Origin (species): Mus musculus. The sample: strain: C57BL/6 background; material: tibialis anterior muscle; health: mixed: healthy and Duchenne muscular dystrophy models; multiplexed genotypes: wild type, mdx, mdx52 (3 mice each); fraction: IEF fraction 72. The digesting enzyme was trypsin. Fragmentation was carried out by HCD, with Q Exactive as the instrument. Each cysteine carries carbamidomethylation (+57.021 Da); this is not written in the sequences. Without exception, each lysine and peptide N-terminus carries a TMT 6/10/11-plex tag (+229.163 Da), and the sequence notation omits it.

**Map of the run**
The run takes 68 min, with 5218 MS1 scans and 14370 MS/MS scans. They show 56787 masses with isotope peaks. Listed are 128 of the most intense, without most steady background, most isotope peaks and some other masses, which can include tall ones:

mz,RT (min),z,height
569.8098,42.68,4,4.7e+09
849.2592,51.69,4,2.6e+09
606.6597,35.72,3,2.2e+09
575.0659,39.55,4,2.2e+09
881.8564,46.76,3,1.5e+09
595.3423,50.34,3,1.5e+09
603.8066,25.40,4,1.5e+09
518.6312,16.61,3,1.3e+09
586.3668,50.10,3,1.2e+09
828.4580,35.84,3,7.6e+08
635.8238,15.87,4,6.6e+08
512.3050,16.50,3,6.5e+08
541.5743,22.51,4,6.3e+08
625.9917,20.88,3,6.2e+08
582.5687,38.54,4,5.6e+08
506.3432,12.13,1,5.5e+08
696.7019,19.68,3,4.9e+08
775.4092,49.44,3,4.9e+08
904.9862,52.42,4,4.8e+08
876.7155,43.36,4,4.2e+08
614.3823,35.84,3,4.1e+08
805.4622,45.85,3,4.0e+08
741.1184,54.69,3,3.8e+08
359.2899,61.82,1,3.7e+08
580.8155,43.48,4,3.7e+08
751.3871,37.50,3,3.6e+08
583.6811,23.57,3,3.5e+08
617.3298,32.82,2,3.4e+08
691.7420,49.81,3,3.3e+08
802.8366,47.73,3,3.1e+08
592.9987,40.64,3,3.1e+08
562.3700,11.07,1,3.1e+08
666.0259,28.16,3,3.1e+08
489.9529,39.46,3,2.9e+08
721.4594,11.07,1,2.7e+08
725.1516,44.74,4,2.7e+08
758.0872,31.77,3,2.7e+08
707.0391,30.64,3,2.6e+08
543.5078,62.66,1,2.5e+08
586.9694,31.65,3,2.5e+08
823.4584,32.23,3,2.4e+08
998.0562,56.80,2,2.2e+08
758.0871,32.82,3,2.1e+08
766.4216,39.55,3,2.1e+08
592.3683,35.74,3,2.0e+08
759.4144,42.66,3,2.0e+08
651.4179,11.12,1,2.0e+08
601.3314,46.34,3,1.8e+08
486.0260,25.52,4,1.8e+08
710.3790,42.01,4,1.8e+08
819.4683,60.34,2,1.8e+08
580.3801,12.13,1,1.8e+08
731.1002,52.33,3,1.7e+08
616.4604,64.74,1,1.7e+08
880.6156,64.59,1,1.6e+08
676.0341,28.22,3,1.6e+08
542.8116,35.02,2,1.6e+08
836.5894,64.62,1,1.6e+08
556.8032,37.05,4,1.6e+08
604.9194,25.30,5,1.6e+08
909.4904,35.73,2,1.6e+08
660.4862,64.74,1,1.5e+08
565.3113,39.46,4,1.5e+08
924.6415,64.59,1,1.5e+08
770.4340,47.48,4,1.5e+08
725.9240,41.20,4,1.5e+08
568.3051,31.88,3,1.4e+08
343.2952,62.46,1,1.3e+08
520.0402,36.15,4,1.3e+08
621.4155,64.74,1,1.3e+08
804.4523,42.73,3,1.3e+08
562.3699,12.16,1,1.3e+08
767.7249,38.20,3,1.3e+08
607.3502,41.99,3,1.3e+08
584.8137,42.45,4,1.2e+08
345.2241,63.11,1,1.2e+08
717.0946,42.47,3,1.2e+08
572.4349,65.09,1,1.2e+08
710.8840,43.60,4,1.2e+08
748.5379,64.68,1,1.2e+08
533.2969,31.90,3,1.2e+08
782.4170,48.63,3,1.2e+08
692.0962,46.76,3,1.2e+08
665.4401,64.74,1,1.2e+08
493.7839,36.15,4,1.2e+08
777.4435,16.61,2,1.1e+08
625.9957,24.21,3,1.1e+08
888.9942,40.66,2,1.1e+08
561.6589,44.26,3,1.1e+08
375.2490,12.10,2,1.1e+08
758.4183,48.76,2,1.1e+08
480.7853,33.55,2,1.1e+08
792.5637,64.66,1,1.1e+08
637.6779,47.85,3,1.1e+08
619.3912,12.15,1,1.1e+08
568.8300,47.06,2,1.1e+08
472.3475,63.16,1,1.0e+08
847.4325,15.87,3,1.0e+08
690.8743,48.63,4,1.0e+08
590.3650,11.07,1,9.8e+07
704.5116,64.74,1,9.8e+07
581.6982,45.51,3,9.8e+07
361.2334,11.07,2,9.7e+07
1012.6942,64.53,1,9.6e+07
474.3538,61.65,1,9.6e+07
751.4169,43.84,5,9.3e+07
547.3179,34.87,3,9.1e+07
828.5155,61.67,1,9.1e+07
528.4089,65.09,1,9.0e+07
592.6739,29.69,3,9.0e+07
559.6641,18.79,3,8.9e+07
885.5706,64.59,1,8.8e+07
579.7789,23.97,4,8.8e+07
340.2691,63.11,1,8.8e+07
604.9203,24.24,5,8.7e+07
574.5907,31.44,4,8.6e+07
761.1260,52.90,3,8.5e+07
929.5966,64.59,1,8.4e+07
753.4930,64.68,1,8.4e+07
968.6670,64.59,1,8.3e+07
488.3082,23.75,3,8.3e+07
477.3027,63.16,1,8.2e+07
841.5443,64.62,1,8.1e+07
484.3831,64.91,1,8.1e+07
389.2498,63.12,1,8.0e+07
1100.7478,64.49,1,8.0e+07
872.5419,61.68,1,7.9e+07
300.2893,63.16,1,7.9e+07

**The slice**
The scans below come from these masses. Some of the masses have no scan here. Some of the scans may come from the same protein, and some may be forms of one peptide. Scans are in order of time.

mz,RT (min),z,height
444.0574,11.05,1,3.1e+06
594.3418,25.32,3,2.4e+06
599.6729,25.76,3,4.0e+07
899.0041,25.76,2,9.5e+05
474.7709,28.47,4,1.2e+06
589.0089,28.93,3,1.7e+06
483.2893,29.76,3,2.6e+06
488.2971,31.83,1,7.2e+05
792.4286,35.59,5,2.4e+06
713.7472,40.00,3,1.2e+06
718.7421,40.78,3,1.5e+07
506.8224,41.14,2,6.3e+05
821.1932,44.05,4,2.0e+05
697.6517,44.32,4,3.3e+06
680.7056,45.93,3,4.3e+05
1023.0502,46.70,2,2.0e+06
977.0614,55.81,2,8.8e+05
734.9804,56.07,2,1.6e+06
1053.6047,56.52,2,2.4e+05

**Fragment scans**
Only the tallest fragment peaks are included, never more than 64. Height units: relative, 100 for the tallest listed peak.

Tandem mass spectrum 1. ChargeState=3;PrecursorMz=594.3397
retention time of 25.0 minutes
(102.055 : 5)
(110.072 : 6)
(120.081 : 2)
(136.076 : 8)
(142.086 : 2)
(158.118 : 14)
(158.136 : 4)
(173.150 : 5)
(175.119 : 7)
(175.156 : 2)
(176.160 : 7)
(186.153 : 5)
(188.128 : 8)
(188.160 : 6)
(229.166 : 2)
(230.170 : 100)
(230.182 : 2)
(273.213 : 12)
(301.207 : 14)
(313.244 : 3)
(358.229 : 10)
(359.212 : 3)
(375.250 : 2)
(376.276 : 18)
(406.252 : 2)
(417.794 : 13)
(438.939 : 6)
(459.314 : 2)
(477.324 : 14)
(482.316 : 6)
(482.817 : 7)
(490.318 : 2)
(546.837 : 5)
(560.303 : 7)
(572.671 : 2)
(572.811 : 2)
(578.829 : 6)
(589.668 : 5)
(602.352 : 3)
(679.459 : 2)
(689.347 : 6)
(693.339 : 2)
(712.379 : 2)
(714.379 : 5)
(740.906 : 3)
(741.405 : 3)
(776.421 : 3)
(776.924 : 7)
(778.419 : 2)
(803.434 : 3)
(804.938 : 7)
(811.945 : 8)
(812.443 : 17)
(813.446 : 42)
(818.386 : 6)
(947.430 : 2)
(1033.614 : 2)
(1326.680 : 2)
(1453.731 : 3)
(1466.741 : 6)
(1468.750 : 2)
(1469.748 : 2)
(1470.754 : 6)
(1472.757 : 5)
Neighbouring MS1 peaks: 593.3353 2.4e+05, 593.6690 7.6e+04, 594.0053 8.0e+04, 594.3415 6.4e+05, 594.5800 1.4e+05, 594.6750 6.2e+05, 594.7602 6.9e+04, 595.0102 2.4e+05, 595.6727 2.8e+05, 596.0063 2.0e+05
Likeliest peptide: AGW[Oxidation]EEEKTK
Chance of being right: 90%
Runners-up: -
Peak assignments:
Imm-E: 102.055
intact tag: 230.170
a1: 273.213
b1: 301.207
b2: 358.229
y1: 376.276
y3++: 417.794
y2-H2O: 459.314
y2: 477.324
y4++: 482.316
y4++ isotope: 482.817
y5++: 546.837
b3: 560.303
y6-H2O++: 602.352
b4: 689.347
y8++: 740.906
y8++ isotope: 741.405
b5: 818.386
b6: 947.430

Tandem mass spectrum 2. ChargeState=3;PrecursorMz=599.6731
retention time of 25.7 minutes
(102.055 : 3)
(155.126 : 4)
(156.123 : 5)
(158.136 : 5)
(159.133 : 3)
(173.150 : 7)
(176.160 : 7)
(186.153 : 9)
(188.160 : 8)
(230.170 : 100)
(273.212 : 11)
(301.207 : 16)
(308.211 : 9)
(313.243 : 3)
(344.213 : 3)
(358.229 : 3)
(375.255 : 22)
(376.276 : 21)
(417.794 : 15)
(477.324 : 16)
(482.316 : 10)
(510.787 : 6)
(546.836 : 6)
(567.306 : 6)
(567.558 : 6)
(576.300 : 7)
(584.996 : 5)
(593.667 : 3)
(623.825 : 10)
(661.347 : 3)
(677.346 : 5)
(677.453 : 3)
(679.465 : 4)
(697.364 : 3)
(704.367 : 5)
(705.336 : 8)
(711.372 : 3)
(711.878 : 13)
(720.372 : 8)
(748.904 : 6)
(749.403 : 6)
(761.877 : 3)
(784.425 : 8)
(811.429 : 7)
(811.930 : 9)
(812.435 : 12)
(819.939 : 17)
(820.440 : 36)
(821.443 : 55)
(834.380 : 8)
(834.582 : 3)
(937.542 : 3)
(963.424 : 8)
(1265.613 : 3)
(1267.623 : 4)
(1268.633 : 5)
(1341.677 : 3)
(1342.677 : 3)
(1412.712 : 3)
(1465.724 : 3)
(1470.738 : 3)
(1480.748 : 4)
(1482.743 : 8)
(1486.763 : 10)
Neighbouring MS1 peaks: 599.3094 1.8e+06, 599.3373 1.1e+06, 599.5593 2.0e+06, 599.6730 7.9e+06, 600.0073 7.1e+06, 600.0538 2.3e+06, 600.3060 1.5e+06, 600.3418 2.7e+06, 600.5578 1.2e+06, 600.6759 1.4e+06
Compared with scan 1, this peptide measures about 16.00 Da heavier. The peaks in common include that scan's b1, b2, y1, y2, y3++, y4++ and y5++. Moved by the same mass, divided by the ion's charge: scan 1's b3 to 576.300, b4 to 705.336, b5 to 834.380, b6 to 963.424, y8++ to 748.904.
Likeliest peptide: AGW[Dioxidation]EEEKTK
Chance of being right: 90%
Runners-up: -
Peak assignments:
Imm-E: 102.055
intact tag: 230.170
a1: 273.212
b1: 301.207
b2: 358.229
y1: 376.276
y3++: 417.794
y2: 477.324
y4++: 482.316
y5++: 546.836
b3: 576.300
prec-H2O+++: 593.667
a4: 677.346
b4: 705.336
b8++: 711.372
y7-NH3++: 711.878
y8++: 748.904
y8++ isotope: 749.403
b5: 834.380
y3: 834.582
b6: 963.424

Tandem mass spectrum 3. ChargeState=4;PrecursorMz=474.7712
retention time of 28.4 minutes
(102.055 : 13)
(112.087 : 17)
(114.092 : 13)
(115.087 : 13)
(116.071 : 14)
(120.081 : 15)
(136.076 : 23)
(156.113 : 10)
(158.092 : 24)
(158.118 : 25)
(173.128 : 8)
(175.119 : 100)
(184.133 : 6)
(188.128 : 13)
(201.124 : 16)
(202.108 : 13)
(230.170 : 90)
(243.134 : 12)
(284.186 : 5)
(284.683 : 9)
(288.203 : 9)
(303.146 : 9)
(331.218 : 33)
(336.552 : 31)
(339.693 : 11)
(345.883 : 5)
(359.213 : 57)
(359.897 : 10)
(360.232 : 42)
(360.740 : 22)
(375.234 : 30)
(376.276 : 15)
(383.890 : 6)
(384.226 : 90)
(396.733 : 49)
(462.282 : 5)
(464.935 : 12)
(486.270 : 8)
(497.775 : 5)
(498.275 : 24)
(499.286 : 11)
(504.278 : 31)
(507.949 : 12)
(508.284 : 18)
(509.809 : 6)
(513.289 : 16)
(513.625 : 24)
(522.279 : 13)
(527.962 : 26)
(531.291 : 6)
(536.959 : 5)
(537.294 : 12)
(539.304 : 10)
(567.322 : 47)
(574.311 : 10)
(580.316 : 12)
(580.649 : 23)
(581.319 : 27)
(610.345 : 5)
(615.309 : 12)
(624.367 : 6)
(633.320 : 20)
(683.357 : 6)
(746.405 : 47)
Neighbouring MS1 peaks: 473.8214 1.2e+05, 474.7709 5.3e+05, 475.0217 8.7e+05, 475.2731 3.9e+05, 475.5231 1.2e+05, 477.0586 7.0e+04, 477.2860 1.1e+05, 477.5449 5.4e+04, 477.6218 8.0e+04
Likeliest peptide: EYRKDLEESIR
Chance of being right: 99%
Runners-up: -
Peak assignments:
Imm-E: 102.055
Imm-R-NH3: 112.087
Imm-Y: 136.076
y1-NH3: 158.092
internal SI-CO: 173.128
y1: 175.119
internal SI: 201.124
intact tag: 230.170
internal LE: 243.134
y2: 288.203
a1: 331.218
b3++: 339.693
b4+++: 345.883
b1: 359.213
y3: 375.234
b5+++: 384.226
b7+++: 464.935
y4-H2O: 486.270
y4: 504.278
b8+++: 507.949
b8+++ isotope: 508.284
b4-NH3++: 509.809
y10+++: 513.289
y10+++ isotope: 513.625
b2: 522.279
b9+++: 536.959
b5-NH3++: 567.322
y5-H2O: 615.309
y5: 633.320
y6: 746.405

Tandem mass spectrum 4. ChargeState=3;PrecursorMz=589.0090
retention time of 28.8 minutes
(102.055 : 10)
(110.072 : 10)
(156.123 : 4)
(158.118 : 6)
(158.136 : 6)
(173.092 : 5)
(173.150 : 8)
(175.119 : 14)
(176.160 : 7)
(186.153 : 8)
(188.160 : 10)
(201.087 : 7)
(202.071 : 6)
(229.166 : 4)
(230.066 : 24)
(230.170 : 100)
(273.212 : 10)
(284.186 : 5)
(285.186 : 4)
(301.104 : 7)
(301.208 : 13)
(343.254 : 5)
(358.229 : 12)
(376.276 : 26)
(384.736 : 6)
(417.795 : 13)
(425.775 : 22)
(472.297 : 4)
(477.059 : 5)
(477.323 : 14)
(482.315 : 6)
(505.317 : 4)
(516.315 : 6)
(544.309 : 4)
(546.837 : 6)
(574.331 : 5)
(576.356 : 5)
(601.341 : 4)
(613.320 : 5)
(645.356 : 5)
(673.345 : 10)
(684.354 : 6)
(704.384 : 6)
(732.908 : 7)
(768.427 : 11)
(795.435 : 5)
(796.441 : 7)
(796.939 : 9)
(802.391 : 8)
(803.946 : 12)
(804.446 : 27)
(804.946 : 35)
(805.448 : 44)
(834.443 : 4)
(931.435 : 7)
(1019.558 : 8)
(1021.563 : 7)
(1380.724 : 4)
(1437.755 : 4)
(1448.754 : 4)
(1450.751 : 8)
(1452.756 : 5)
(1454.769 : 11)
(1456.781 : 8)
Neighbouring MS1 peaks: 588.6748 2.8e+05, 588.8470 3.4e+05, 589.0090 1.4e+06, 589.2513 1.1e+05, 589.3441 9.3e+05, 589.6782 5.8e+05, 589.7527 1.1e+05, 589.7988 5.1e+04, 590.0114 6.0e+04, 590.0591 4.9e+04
Relative to scan 1, the neutral mass is about 15.99 Da lighter. Recurring here: scan 1's b1, b2, y1, y2, y3++, y4++ and y5++. Moved by the same mass, divided by the ion's charge: scan 1's b3 to 544.309, b4 to 673.345, b5 to 802.391, b6 to 931.435, y8++ to 732.908.
Likeliest peptide: AGWEEEKTK
Chance of being right: 99%
Runners-up: -
Peak assignments:
Imm-E: 102.055
intact tag: 230.170
a1: 273.212
b1: 301.208
b2: 358.229
y1: 376.276
y3++: 417.795
y2: 477.323
y4++: 482.315
a3: 516.315
b3: 544.309
y5++: 546.837
a4: 645.356
b4: 673.345
y8++: 732.908
b5: 802.391
b6: 931.435

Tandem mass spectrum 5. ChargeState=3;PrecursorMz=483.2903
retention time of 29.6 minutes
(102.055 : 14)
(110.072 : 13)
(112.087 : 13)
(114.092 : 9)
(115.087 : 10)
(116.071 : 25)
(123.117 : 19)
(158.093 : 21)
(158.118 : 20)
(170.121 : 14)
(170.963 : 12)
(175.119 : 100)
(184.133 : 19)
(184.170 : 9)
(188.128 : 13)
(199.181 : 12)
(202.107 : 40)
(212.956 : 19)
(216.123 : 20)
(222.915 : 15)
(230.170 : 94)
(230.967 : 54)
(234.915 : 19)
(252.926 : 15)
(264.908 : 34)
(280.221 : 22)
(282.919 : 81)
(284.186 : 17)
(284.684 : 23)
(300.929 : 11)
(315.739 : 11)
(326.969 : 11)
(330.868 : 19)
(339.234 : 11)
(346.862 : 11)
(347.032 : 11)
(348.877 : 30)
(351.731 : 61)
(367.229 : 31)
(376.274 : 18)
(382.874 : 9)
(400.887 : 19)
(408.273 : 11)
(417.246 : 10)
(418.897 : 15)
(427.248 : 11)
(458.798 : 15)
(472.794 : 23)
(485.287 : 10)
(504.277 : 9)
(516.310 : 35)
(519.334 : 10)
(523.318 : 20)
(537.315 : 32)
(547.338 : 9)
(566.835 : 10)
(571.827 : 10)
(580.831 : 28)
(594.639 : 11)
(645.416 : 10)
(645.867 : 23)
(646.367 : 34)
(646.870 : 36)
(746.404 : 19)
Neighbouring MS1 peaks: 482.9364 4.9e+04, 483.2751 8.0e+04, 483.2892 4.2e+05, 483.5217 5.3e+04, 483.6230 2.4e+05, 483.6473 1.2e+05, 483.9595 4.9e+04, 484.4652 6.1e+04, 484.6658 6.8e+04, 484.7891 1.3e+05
Against scan 3, the neutral mass is about 448.21 Da lighter. Shared peaks include that scan's y1, y4 and y6.
Likeliest peptide: KDLEESIR
Chance of being right: 98%
Runners-up: -
Peak assignments:
Imm-E: 102.055
Imm-R-NH3: 112.087
y1-NH3: 158.093
y1: 175.119
intact tag: 230.170
b2++: 351.731
b3++: 408.273
b4++: 472.794
y4: 504.277
b5++: 537.315
b6-H2O++: 571.827
b6++: 580.831
y6: 746.404

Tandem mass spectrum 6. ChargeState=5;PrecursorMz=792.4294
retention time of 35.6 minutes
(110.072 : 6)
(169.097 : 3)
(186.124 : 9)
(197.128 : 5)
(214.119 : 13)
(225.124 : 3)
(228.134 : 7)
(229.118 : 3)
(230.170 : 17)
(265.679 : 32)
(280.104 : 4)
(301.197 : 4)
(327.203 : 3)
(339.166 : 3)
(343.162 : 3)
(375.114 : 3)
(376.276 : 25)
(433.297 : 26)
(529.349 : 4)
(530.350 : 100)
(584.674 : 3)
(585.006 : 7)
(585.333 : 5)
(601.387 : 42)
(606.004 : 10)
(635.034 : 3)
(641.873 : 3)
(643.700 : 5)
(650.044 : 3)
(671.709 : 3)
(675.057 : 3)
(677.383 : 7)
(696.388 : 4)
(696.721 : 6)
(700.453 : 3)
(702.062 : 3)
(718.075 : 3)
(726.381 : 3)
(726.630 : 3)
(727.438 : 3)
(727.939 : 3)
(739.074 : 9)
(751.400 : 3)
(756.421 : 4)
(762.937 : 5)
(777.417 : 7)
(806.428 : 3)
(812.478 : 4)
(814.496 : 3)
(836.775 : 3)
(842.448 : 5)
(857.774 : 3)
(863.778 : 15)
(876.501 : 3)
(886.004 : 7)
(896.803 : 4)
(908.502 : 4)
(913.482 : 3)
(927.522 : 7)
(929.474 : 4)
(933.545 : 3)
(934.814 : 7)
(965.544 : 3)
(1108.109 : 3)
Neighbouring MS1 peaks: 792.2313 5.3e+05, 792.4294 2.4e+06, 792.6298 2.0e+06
Likeliest peptide: KNHKEEM[Oxidation]SQLTGQNSGDVN[Deamidated]VEINVAPGK selected as M+1
Chance of being right: 40%
Runners-up: KNHKEEM[Oxidation]SQLTGQN[Deamidated]SGDVNVEINVAPGK selected as M+1 40%
Peak assignments under the best match:
Imm-H: 110.072
internal AP: 169.097
internal NV-CO: 186.124
internal NV: 214.119
internal IN: 228.134
internal VE: 229.118
intact tag: 230.170
y3++: 265.679
y4++: 301.197
internal INV: 327.203
y1: 376.276
y2: 433.297
y3: 530.350
y4: 601.387
b9+++: 606.004
b10+++: 643.700
b11+++: 677.383
b12+++: 696.388
b12+++ isotope: 696.721
y5: 700.453
b6++: 727.438
b6++ isotope: 727.939
b13+++: 739.074
y14-NH3++: 806.428
y6: 814.496
b9++: 908.502
b19+++: 934.814
b13++: 1108.109

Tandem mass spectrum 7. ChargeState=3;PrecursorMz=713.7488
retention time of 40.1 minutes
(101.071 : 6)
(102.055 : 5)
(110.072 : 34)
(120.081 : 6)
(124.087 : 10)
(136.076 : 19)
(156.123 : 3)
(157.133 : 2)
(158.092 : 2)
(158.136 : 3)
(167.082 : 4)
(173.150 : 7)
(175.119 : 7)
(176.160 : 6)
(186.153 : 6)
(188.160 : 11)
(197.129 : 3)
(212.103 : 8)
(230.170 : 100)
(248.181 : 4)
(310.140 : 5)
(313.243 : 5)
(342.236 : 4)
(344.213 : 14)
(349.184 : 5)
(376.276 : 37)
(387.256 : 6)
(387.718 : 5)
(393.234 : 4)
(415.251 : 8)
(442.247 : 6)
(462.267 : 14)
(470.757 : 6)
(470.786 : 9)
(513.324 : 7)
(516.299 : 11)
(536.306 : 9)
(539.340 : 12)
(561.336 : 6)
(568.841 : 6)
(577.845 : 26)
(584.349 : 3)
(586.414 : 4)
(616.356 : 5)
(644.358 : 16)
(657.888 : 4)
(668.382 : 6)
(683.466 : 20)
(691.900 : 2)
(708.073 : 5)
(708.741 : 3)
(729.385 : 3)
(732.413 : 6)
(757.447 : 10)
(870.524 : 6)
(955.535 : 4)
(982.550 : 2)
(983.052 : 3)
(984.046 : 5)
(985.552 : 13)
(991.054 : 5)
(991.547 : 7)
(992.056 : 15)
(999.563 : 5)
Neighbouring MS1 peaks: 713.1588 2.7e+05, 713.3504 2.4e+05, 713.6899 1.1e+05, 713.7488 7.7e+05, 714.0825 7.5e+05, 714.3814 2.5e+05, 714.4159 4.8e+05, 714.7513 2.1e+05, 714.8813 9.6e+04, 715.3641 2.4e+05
Likeliest peptide: NATQILN[Deamidated]EKEYK
Chance of being right: 99%
Runners-up: -
Peak assignments:
Imm-Q: 101.071
Imm-E: 102.055
Imm-Y: 136.076
intact tag: 230.170
b1: 344.213
y1: 376.276
a2: 387.256
b2: 415.251
y4++: 513.324
b3: 516.299
y2: 539.340
y5-H2O++: 568.841
y5++: 577.845
b4: 644.358
y3: 668.382
y7++: 691.900
prec-NH3+++: 708.073
b5: 757.447
b6: 870.524
b7: 985.552

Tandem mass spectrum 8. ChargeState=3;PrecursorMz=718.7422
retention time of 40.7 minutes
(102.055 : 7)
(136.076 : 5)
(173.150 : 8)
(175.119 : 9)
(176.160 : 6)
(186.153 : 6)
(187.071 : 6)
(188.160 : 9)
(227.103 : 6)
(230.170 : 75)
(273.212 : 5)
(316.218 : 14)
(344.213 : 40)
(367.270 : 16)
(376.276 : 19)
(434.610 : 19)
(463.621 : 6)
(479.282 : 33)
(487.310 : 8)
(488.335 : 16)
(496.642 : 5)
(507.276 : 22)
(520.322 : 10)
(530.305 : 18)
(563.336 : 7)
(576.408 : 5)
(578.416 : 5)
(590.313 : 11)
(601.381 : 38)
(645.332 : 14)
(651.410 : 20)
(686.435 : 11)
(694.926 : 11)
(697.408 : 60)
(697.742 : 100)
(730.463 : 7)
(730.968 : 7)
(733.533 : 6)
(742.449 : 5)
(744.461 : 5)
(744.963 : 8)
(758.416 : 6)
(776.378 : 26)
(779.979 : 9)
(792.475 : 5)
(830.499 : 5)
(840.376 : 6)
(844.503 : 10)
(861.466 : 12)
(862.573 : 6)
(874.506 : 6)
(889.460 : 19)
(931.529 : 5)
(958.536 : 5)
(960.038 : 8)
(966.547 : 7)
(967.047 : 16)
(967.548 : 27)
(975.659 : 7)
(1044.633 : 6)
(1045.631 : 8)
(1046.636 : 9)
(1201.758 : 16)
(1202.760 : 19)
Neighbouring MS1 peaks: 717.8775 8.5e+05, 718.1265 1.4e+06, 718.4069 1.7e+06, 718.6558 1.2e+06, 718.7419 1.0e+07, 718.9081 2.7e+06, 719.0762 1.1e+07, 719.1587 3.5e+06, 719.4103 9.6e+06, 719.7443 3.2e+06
Likeliest peptide: NYM[Oxidation]EGLPELEKK
Chance of being right: 99%
Runners-up: -
Peak assignments:
Imm-E: 102.055
Imm-Y: 136.076
intact tag: 230.170
a1: 316.218
b1: 344.213
y2++: 367.270
y1: 376.276
a2: 479.282
y4++: 488.335
b2: 507.276
b3-CH4SO: 590.313
y6++: 601.381
y8++: 686.435
prec-CH4SO+++: 697.408
prec-CH4SO+++ isotope: 697.742
y2: 733.533
y9-NH3++: 742.449
b5-CH4SO: 776.378
b5: 840.376
y3: 862.573
b6-CH4SO: 889.460
y4: 975.659
y6: 1201.758
y6 isotope: 1202.760

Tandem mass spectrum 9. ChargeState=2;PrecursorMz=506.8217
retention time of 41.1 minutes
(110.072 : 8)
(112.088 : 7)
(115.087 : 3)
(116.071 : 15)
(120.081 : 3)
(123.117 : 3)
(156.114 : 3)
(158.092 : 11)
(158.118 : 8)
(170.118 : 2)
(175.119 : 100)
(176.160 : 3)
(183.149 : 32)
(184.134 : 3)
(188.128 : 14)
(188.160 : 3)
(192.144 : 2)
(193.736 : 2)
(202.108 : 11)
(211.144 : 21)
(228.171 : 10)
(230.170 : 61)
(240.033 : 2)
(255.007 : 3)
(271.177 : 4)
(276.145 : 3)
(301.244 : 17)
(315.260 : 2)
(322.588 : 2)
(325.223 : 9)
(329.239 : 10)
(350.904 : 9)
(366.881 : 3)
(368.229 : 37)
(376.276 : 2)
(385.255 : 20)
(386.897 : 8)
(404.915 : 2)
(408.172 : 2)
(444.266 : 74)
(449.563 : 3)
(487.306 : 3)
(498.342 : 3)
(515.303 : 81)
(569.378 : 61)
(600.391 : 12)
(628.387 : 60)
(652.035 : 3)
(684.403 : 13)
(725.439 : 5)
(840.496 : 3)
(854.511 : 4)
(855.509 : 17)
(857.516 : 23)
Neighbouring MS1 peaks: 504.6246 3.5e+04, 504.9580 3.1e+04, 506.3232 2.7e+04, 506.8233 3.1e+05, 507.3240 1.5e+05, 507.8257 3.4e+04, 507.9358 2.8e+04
Likeliest peptide: VDAIPIR
Chance of being right: 99%
Runners-up: -
Peak assignments:
Imm-R-NH3: 112.088
y1-NH3: 158.092
y1: 175.119
internal IP-CO: 183.149
internal IP: 211.144
intact tag: 230.170
y2-NH3: 271.177
a1: 301.244
b1: 329.239
y3-NH3: 368.229
y3: 385.255
b2: 444.266
a3: 487.306
y4: 498.342
b3: 515.303
y5: 569.378
a4: 600.391
b4: 628.387
y6: 684.403
b5: 725.439

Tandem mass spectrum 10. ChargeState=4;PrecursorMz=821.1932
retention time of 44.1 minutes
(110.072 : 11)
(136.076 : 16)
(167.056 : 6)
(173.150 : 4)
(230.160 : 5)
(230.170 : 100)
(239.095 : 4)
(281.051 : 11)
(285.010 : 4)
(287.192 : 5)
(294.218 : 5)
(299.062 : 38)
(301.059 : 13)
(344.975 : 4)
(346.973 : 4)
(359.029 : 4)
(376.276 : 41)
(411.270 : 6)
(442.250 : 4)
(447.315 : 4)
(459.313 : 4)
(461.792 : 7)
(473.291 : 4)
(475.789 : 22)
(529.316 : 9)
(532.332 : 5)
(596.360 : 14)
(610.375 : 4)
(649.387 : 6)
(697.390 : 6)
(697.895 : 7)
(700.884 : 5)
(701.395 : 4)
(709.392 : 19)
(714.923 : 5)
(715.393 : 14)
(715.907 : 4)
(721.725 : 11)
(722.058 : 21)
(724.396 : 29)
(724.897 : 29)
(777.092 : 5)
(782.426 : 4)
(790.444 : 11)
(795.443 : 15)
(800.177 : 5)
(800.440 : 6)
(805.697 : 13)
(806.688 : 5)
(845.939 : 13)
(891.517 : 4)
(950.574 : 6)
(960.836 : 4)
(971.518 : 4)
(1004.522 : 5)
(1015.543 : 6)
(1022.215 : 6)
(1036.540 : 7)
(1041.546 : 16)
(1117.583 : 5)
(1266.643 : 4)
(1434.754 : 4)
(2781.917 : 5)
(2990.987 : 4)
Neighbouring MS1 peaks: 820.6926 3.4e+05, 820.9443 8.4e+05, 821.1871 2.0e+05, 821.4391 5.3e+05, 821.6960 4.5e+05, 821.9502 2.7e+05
Likeliest peptide: KAYELQSDN[Deamidated]VYKSDLEWM[Oxidation]K selected as M+1
Chance of being right: 70%
Runners-up: KAYELQSDNVYKSDLEWM[Oxidation]K selected as M+2 10%; KAYELQSDNVYKSDLEW[Oxidation]MK selected as M+2 5%
Peak assignments under the best match:
Imm-Y: 136.076
intact tag: 230.170
b1++: 294.218
y1: 376.276
b3++: 411.270
y2-CH4SO: 459.313
b4++: 475.789
b5++: 532.332
b6++: 596.360
b8++: 697.390
b8++ isotope: 697.895
y3: 709.392
b4: 950.574

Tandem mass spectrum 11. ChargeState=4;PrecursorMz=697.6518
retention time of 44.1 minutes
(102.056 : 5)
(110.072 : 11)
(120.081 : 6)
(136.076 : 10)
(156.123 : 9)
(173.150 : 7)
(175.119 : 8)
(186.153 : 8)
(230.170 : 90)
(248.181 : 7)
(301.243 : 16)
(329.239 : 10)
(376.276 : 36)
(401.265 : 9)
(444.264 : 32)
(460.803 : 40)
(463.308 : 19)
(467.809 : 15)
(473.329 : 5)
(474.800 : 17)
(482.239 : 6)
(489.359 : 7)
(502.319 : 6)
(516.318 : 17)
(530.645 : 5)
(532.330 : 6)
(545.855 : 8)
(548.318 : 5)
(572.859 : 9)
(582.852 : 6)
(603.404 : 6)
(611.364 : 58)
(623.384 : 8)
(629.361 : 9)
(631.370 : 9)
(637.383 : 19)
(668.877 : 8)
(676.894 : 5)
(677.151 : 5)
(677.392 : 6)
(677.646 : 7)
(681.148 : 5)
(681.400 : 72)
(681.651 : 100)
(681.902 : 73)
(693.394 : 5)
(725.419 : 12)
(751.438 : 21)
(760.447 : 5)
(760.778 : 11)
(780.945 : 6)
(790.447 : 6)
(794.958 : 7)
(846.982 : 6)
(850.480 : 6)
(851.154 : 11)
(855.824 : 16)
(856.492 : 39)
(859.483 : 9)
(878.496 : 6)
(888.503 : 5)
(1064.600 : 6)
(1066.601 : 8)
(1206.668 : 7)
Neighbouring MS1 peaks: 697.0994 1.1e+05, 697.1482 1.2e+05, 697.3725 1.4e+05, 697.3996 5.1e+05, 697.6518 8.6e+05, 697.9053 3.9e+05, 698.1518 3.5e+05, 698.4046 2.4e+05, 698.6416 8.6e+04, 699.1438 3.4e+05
Likeliest peptide: VDKFM[Oxidation]IELDGTENKSK selected as M+1
Chance of being right: 99%
Runners-up: -
Peak assignments:
Imm-E: 102.056
Imm-F: 120.081
intact tag: 230.170
a1: 301.243
b1: 329.239
y1: 376.276
b3++: 401.265
b2: 444.264
y2: 463.308
y4++: 467.809
b4++: 474.800
y5++: 532.330
b5++: 548.318
y6++: 582.852
y7++: 611.364
y8++: 668.877
prec-CH4SO++++: 681.400
prec-CH4SO++++ isotope: 681.651
prec-CH4SO++++ 2nd isotope: 681.902
y9++: 725.419

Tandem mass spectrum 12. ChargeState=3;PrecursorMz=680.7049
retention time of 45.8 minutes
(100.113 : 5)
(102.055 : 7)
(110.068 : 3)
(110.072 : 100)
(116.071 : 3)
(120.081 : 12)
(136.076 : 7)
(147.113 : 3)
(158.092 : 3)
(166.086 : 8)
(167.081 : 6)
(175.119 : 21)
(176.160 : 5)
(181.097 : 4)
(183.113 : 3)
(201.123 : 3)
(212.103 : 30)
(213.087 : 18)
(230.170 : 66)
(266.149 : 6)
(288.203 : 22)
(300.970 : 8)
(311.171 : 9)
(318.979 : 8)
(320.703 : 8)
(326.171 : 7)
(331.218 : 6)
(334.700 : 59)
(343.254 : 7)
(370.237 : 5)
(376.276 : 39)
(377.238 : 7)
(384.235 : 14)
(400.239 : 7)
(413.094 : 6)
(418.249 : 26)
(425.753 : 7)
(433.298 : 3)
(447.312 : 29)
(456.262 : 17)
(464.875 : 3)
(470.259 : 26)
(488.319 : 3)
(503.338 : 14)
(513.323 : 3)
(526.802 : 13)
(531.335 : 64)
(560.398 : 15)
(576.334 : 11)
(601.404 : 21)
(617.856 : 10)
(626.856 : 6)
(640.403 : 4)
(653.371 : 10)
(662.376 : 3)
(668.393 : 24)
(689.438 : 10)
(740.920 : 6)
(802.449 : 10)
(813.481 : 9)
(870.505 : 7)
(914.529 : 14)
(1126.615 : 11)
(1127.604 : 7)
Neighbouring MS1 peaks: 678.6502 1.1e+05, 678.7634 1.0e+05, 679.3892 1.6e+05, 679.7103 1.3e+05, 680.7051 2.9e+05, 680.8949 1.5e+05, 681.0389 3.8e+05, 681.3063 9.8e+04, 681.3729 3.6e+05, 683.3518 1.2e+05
Likeliest peptide: TSIHVM[Oxidation]PDTPDILLSR
Chance of being right: 99%
Runners-up: -
Peak assignments:
Imm-H: 110.072
y1-NH3: 158.092
y1: 175.119
internal SI-H2O: 183.113
internal SI: 201.123
internal PD: 213.087
intact tag: 230.170
internal PDI: 326.171
b1: 331.218
b4++: 334.700
b5++: 384.235
b2-H2O: 400.239
b2: 418.249
y4: 488.319
a3: 503.338
b3-H2O: 513.323
b3: 531.335
y5: 601.404
a4: 640.403
b4: 668.393
y7: 813.481
y8: 914.529
y10: 1126.615

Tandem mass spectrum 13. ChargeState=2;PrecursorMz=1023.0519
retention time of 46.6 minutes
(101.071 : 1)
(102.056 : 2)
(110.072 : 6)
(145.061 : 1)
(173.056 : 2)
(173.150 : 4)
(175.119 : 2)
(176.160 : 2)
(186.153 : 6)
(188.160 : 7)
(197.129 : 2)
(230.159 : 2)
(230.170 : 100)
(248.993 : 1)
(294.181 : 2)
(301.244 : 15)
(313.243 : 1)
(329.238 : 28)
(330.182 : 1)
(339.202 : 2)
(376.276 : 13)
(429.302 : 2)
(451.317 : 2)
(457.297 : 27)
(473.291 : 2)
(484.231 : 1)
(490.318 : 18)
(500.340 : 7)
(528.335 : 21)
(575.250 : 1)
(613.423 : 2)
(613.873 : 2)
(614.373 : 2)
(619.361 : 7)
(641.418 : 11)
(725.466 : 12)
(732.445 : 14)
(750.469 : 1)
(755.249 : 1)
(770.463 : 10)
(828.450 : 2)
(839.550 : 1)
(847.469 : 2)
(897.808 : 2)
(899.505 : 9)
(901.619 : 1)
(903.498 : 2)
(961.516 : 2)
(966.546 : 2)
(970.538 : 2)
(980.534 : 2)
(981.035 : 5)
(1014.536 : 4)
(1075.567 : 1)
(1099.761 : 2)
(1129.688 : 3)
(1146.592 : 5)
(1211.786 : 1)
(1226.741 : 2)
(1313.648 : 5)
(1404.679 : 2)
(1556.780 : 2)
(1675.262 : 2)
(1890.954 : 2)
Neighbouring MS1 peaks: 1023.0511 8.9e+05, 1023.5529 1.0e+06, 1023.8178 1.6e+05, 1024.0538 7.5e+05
Likeliest peptide: VQALEEANNDLENK
Chance of being right: 99%
Runners-up: -
Peak assignments:
Imm-Q: 101.071
Imm-E: 102.056
intact tag: 230.170
a1: 301.244
b1: 329.238
y1: 376.276
a2: 429.302
b2: 457.297
y2-NH3: 473.291
y2: 490.318
a3: 500.340
b3: 528.335
a4: 613.423
y3: 619.361
b4: 641.418
y4: 732.445
b5: 770.463
y5: 847.469
b6: 899.505
y6: 961.516
b7: 970.538
prec-NH3++: 1014.536
y7: 1075.567
y8: 1146.592
b10: 1313.648
y10: 1404.679

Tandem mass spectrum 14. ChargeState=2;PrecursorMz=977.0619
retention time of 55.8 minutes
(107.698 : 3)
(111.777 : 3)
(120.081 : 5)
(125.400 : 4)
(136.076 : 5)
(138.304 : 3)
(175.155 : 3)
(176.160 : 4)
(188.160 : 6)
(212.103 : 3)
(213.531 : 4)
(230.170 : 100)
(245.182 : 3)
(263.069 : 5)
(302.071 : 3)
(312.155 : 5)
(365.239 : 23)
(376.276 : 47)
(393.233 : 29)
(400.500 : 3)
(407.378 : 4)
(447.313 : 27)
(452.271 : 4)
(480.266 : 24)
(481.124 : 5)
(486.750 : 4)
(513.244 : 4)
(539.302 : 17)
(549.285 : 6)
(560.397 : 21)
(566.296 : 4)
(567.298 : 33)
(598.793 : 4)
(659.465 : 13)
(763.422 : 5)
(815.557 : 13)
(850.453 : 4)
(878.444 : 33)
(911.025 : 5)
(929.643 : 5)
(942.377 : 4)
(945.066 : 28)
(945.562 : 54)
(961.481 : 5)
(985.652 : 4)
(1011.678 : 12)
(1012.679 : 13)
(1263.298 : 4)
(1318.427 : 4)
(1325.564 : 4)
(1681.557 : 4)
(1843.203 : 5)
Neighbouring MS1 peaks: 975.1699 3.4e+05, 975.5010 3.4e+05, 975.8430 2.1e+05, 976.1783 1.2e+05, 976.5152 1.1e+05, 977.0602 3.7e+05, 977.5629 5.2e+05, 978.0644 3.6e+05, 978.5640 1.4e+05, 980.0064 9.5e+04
Likeliest peptide: YSSPVDM[Oxidation]LGVVLAK
Chance of being right: 99%
Runners-up: -
Peak assignments:
Imm-Y: 136.076
intact tag: 230.170
internal DM[Oxidation]: 263.069
internal PVD: 312.155
a1: 365.239
y1: 376.276
b1: 393.233
y2: 447.313
a2: 452.271
b2: 480.266
a3: 539.302
b3-H2O: 549.285
y3: 560.397
b3: 567.298
y4: 659.465
b5: 763.422
y6: 815.557
a6: 850.453
b6: 878.444
prec-CH4SO++: 945.066
prec-CH4SO++ isotope: 945.562
b7-CH4SO: 961.481
y8-CH4SO: 1011.678
y8-CH4SO isotope: 1012.679

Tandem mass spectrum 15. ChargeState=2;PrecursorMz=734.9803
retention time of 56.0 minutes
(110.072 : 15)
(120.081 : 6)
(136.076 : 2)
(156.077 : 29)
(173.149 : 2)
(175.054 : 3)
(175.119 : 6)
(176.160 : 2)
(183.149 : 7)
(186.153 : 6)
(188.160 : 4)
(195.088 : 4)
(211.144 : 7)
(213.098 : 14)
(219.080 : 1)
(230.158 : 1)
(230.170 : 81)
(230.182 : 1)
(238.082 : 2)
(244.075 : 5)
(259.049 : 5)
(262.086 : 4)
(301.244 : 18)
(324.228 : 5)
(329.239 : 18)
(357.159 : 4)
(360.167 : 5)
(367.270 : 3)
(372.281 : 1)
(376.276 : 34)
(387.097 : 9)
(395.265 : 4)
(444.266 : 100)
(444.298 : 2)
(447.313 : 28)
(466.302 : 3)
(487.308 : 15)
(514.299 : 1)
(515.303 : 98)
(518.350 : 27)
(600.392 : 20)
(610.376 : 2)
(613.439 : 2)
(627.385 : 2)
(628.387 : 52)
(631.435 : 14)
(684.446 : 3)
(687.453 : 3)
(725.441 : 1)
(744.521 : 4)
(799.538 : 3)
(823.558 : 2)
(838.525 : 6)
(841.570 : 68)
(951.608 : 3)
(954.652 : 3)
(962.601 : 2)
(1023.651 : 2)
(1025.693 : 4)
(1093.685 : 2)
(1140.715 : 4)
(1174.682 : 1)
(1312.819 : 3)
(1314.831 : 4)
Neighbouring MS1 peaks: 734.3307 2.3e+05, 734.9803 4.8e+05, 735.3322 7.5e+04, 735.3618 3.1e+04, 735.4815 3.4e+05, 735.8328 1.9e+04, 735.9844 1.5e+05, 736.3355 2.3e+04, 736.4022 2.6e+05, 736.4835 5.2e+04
Likeliest peptide: VDAIPLLAAK
Chance of being right: 99%
Runners-up: -
Peak assignments:
internal IP-CO: 183.149
internal IP: 211.144
intact tag: 230.170
a1: 301.244
internal IPL: 324.228
b1: 329.239
y1: 376.276
internal AIPL: 395.265
b2: 444.266
y2: 447.313
internal PLLAA: 466.302
a3: 487.308
b3: 515.303
y3: 518.350
a4: 600.392
b4-H2O: 610.376
b4: 628.387
y4: 631.435
b5: 725.441
y5: 744.521
b6: 838.525
y6: 841.570
b7: 951.608
y7: 954.652
y8: 1025.693
b9: 1093.685
y9: 1140.715

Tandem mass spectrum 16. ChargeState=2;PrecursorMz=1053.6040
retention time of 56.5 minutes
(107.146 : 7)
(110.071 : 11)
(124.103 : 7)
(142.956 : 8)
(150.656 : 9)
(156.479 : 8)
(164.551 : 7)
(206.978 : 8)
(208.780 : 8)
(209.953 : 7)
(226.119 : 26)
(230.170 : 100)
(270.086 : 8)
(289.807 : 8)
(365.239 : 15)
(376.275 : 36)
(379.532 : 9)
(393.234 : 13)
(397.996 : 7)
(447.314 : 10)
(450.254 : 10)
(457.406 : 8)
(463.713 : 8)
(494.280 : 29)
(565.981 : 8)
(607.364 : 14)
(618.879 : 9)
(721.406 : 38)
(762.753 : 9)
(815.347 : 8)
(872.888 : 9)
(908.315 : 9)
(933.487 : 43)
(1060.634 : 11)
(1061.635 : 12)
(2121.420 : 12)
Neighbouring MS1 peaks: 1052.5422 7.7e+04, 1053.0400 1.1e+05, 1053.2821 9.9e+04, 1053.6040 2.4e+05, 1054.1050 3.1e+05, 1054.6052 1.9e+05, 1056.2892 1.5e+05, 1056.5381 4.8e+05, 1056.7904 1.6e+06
Likeliest peptide: YTLNPDLPQFLQAK
Chance of being right: 99%
Runners-up: -
Peak assignments:
intact tag: 230.170
a1: 365.239
y1: 376.275
b1: 393.234
y2: 447.314
b2: 494.280
b3: 607.364
b4: 721.406
b6: 933.487
y7: 1060.634
y7 isotope: 1061.635

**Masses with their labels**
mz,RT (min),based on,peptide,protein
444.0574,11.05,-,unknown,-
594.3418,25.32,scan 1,AGW[Oxidation]EEEKTK,Neb
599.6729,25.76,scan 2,AGW[Dioxidation]EEEKTK,Neb
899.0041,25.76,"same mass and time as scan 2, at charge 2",AGW[Dioxidation]EEEKTK,Neb
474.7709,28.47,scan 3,EYRKDLEESIR,Neb
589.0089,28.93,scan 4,AGWEEEKTK,Neb
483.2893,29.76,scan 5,KDLEESIR,Neb
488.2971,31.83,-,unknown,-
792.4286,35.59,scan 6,KNHKEEM[Oxidation]SQLTGQNSGDVN[Deamidated]VEINVAPGK selected as M+1 (only a guess),"KRT9 of Homo sapiens (or a close relative), a contaminant, if the peptide is right"
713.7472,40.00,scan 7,NATQILN[Deamidated]EKEYK,Neb
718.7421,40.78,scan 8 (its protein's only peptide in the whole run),NYM[Oxidation]EGLPELEKK,Mapk12 (rests on one peptide)
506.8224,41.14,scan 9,VDAIPIR,Neb
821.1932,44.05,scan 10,KAYELQSDN[Deamidated]VYKSDLEWM[Oxidation]K selected as M+1 (modification uncertain),Neb
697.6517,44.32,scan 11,VDKFM[Oxidation]IELDGTENKSK selected as M+1,Eno3
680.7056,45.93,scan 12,TSIHVM[Oxidation]PDTPDILLSR,Neb
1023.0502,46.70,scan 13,VQALEEANNDLENK,"KRT9 of Homo sapiens (or a close relative), a contaminant"
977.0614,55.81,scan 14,YSSPVDM[Oxidation]LGVVLAK,Neb
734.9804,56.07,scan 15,VDAIPLLAAK,Neb
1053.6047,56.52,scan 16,YTLNPDLPQFLQAK,Neb

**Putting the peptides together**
- Scans 1, 2, 3, 4, 5, 7, 9, 10, 12, 14, 15 and 16: 10 peptides of Nebulin (Neb, A0A571BF58). These scans cover residues 572-581, 1267-1280, 1753-1768, 1781-1789, 2595-2608, 3741-3747, 4341-4359, 6732-6742 and 6760-6771 of its 7523 residues.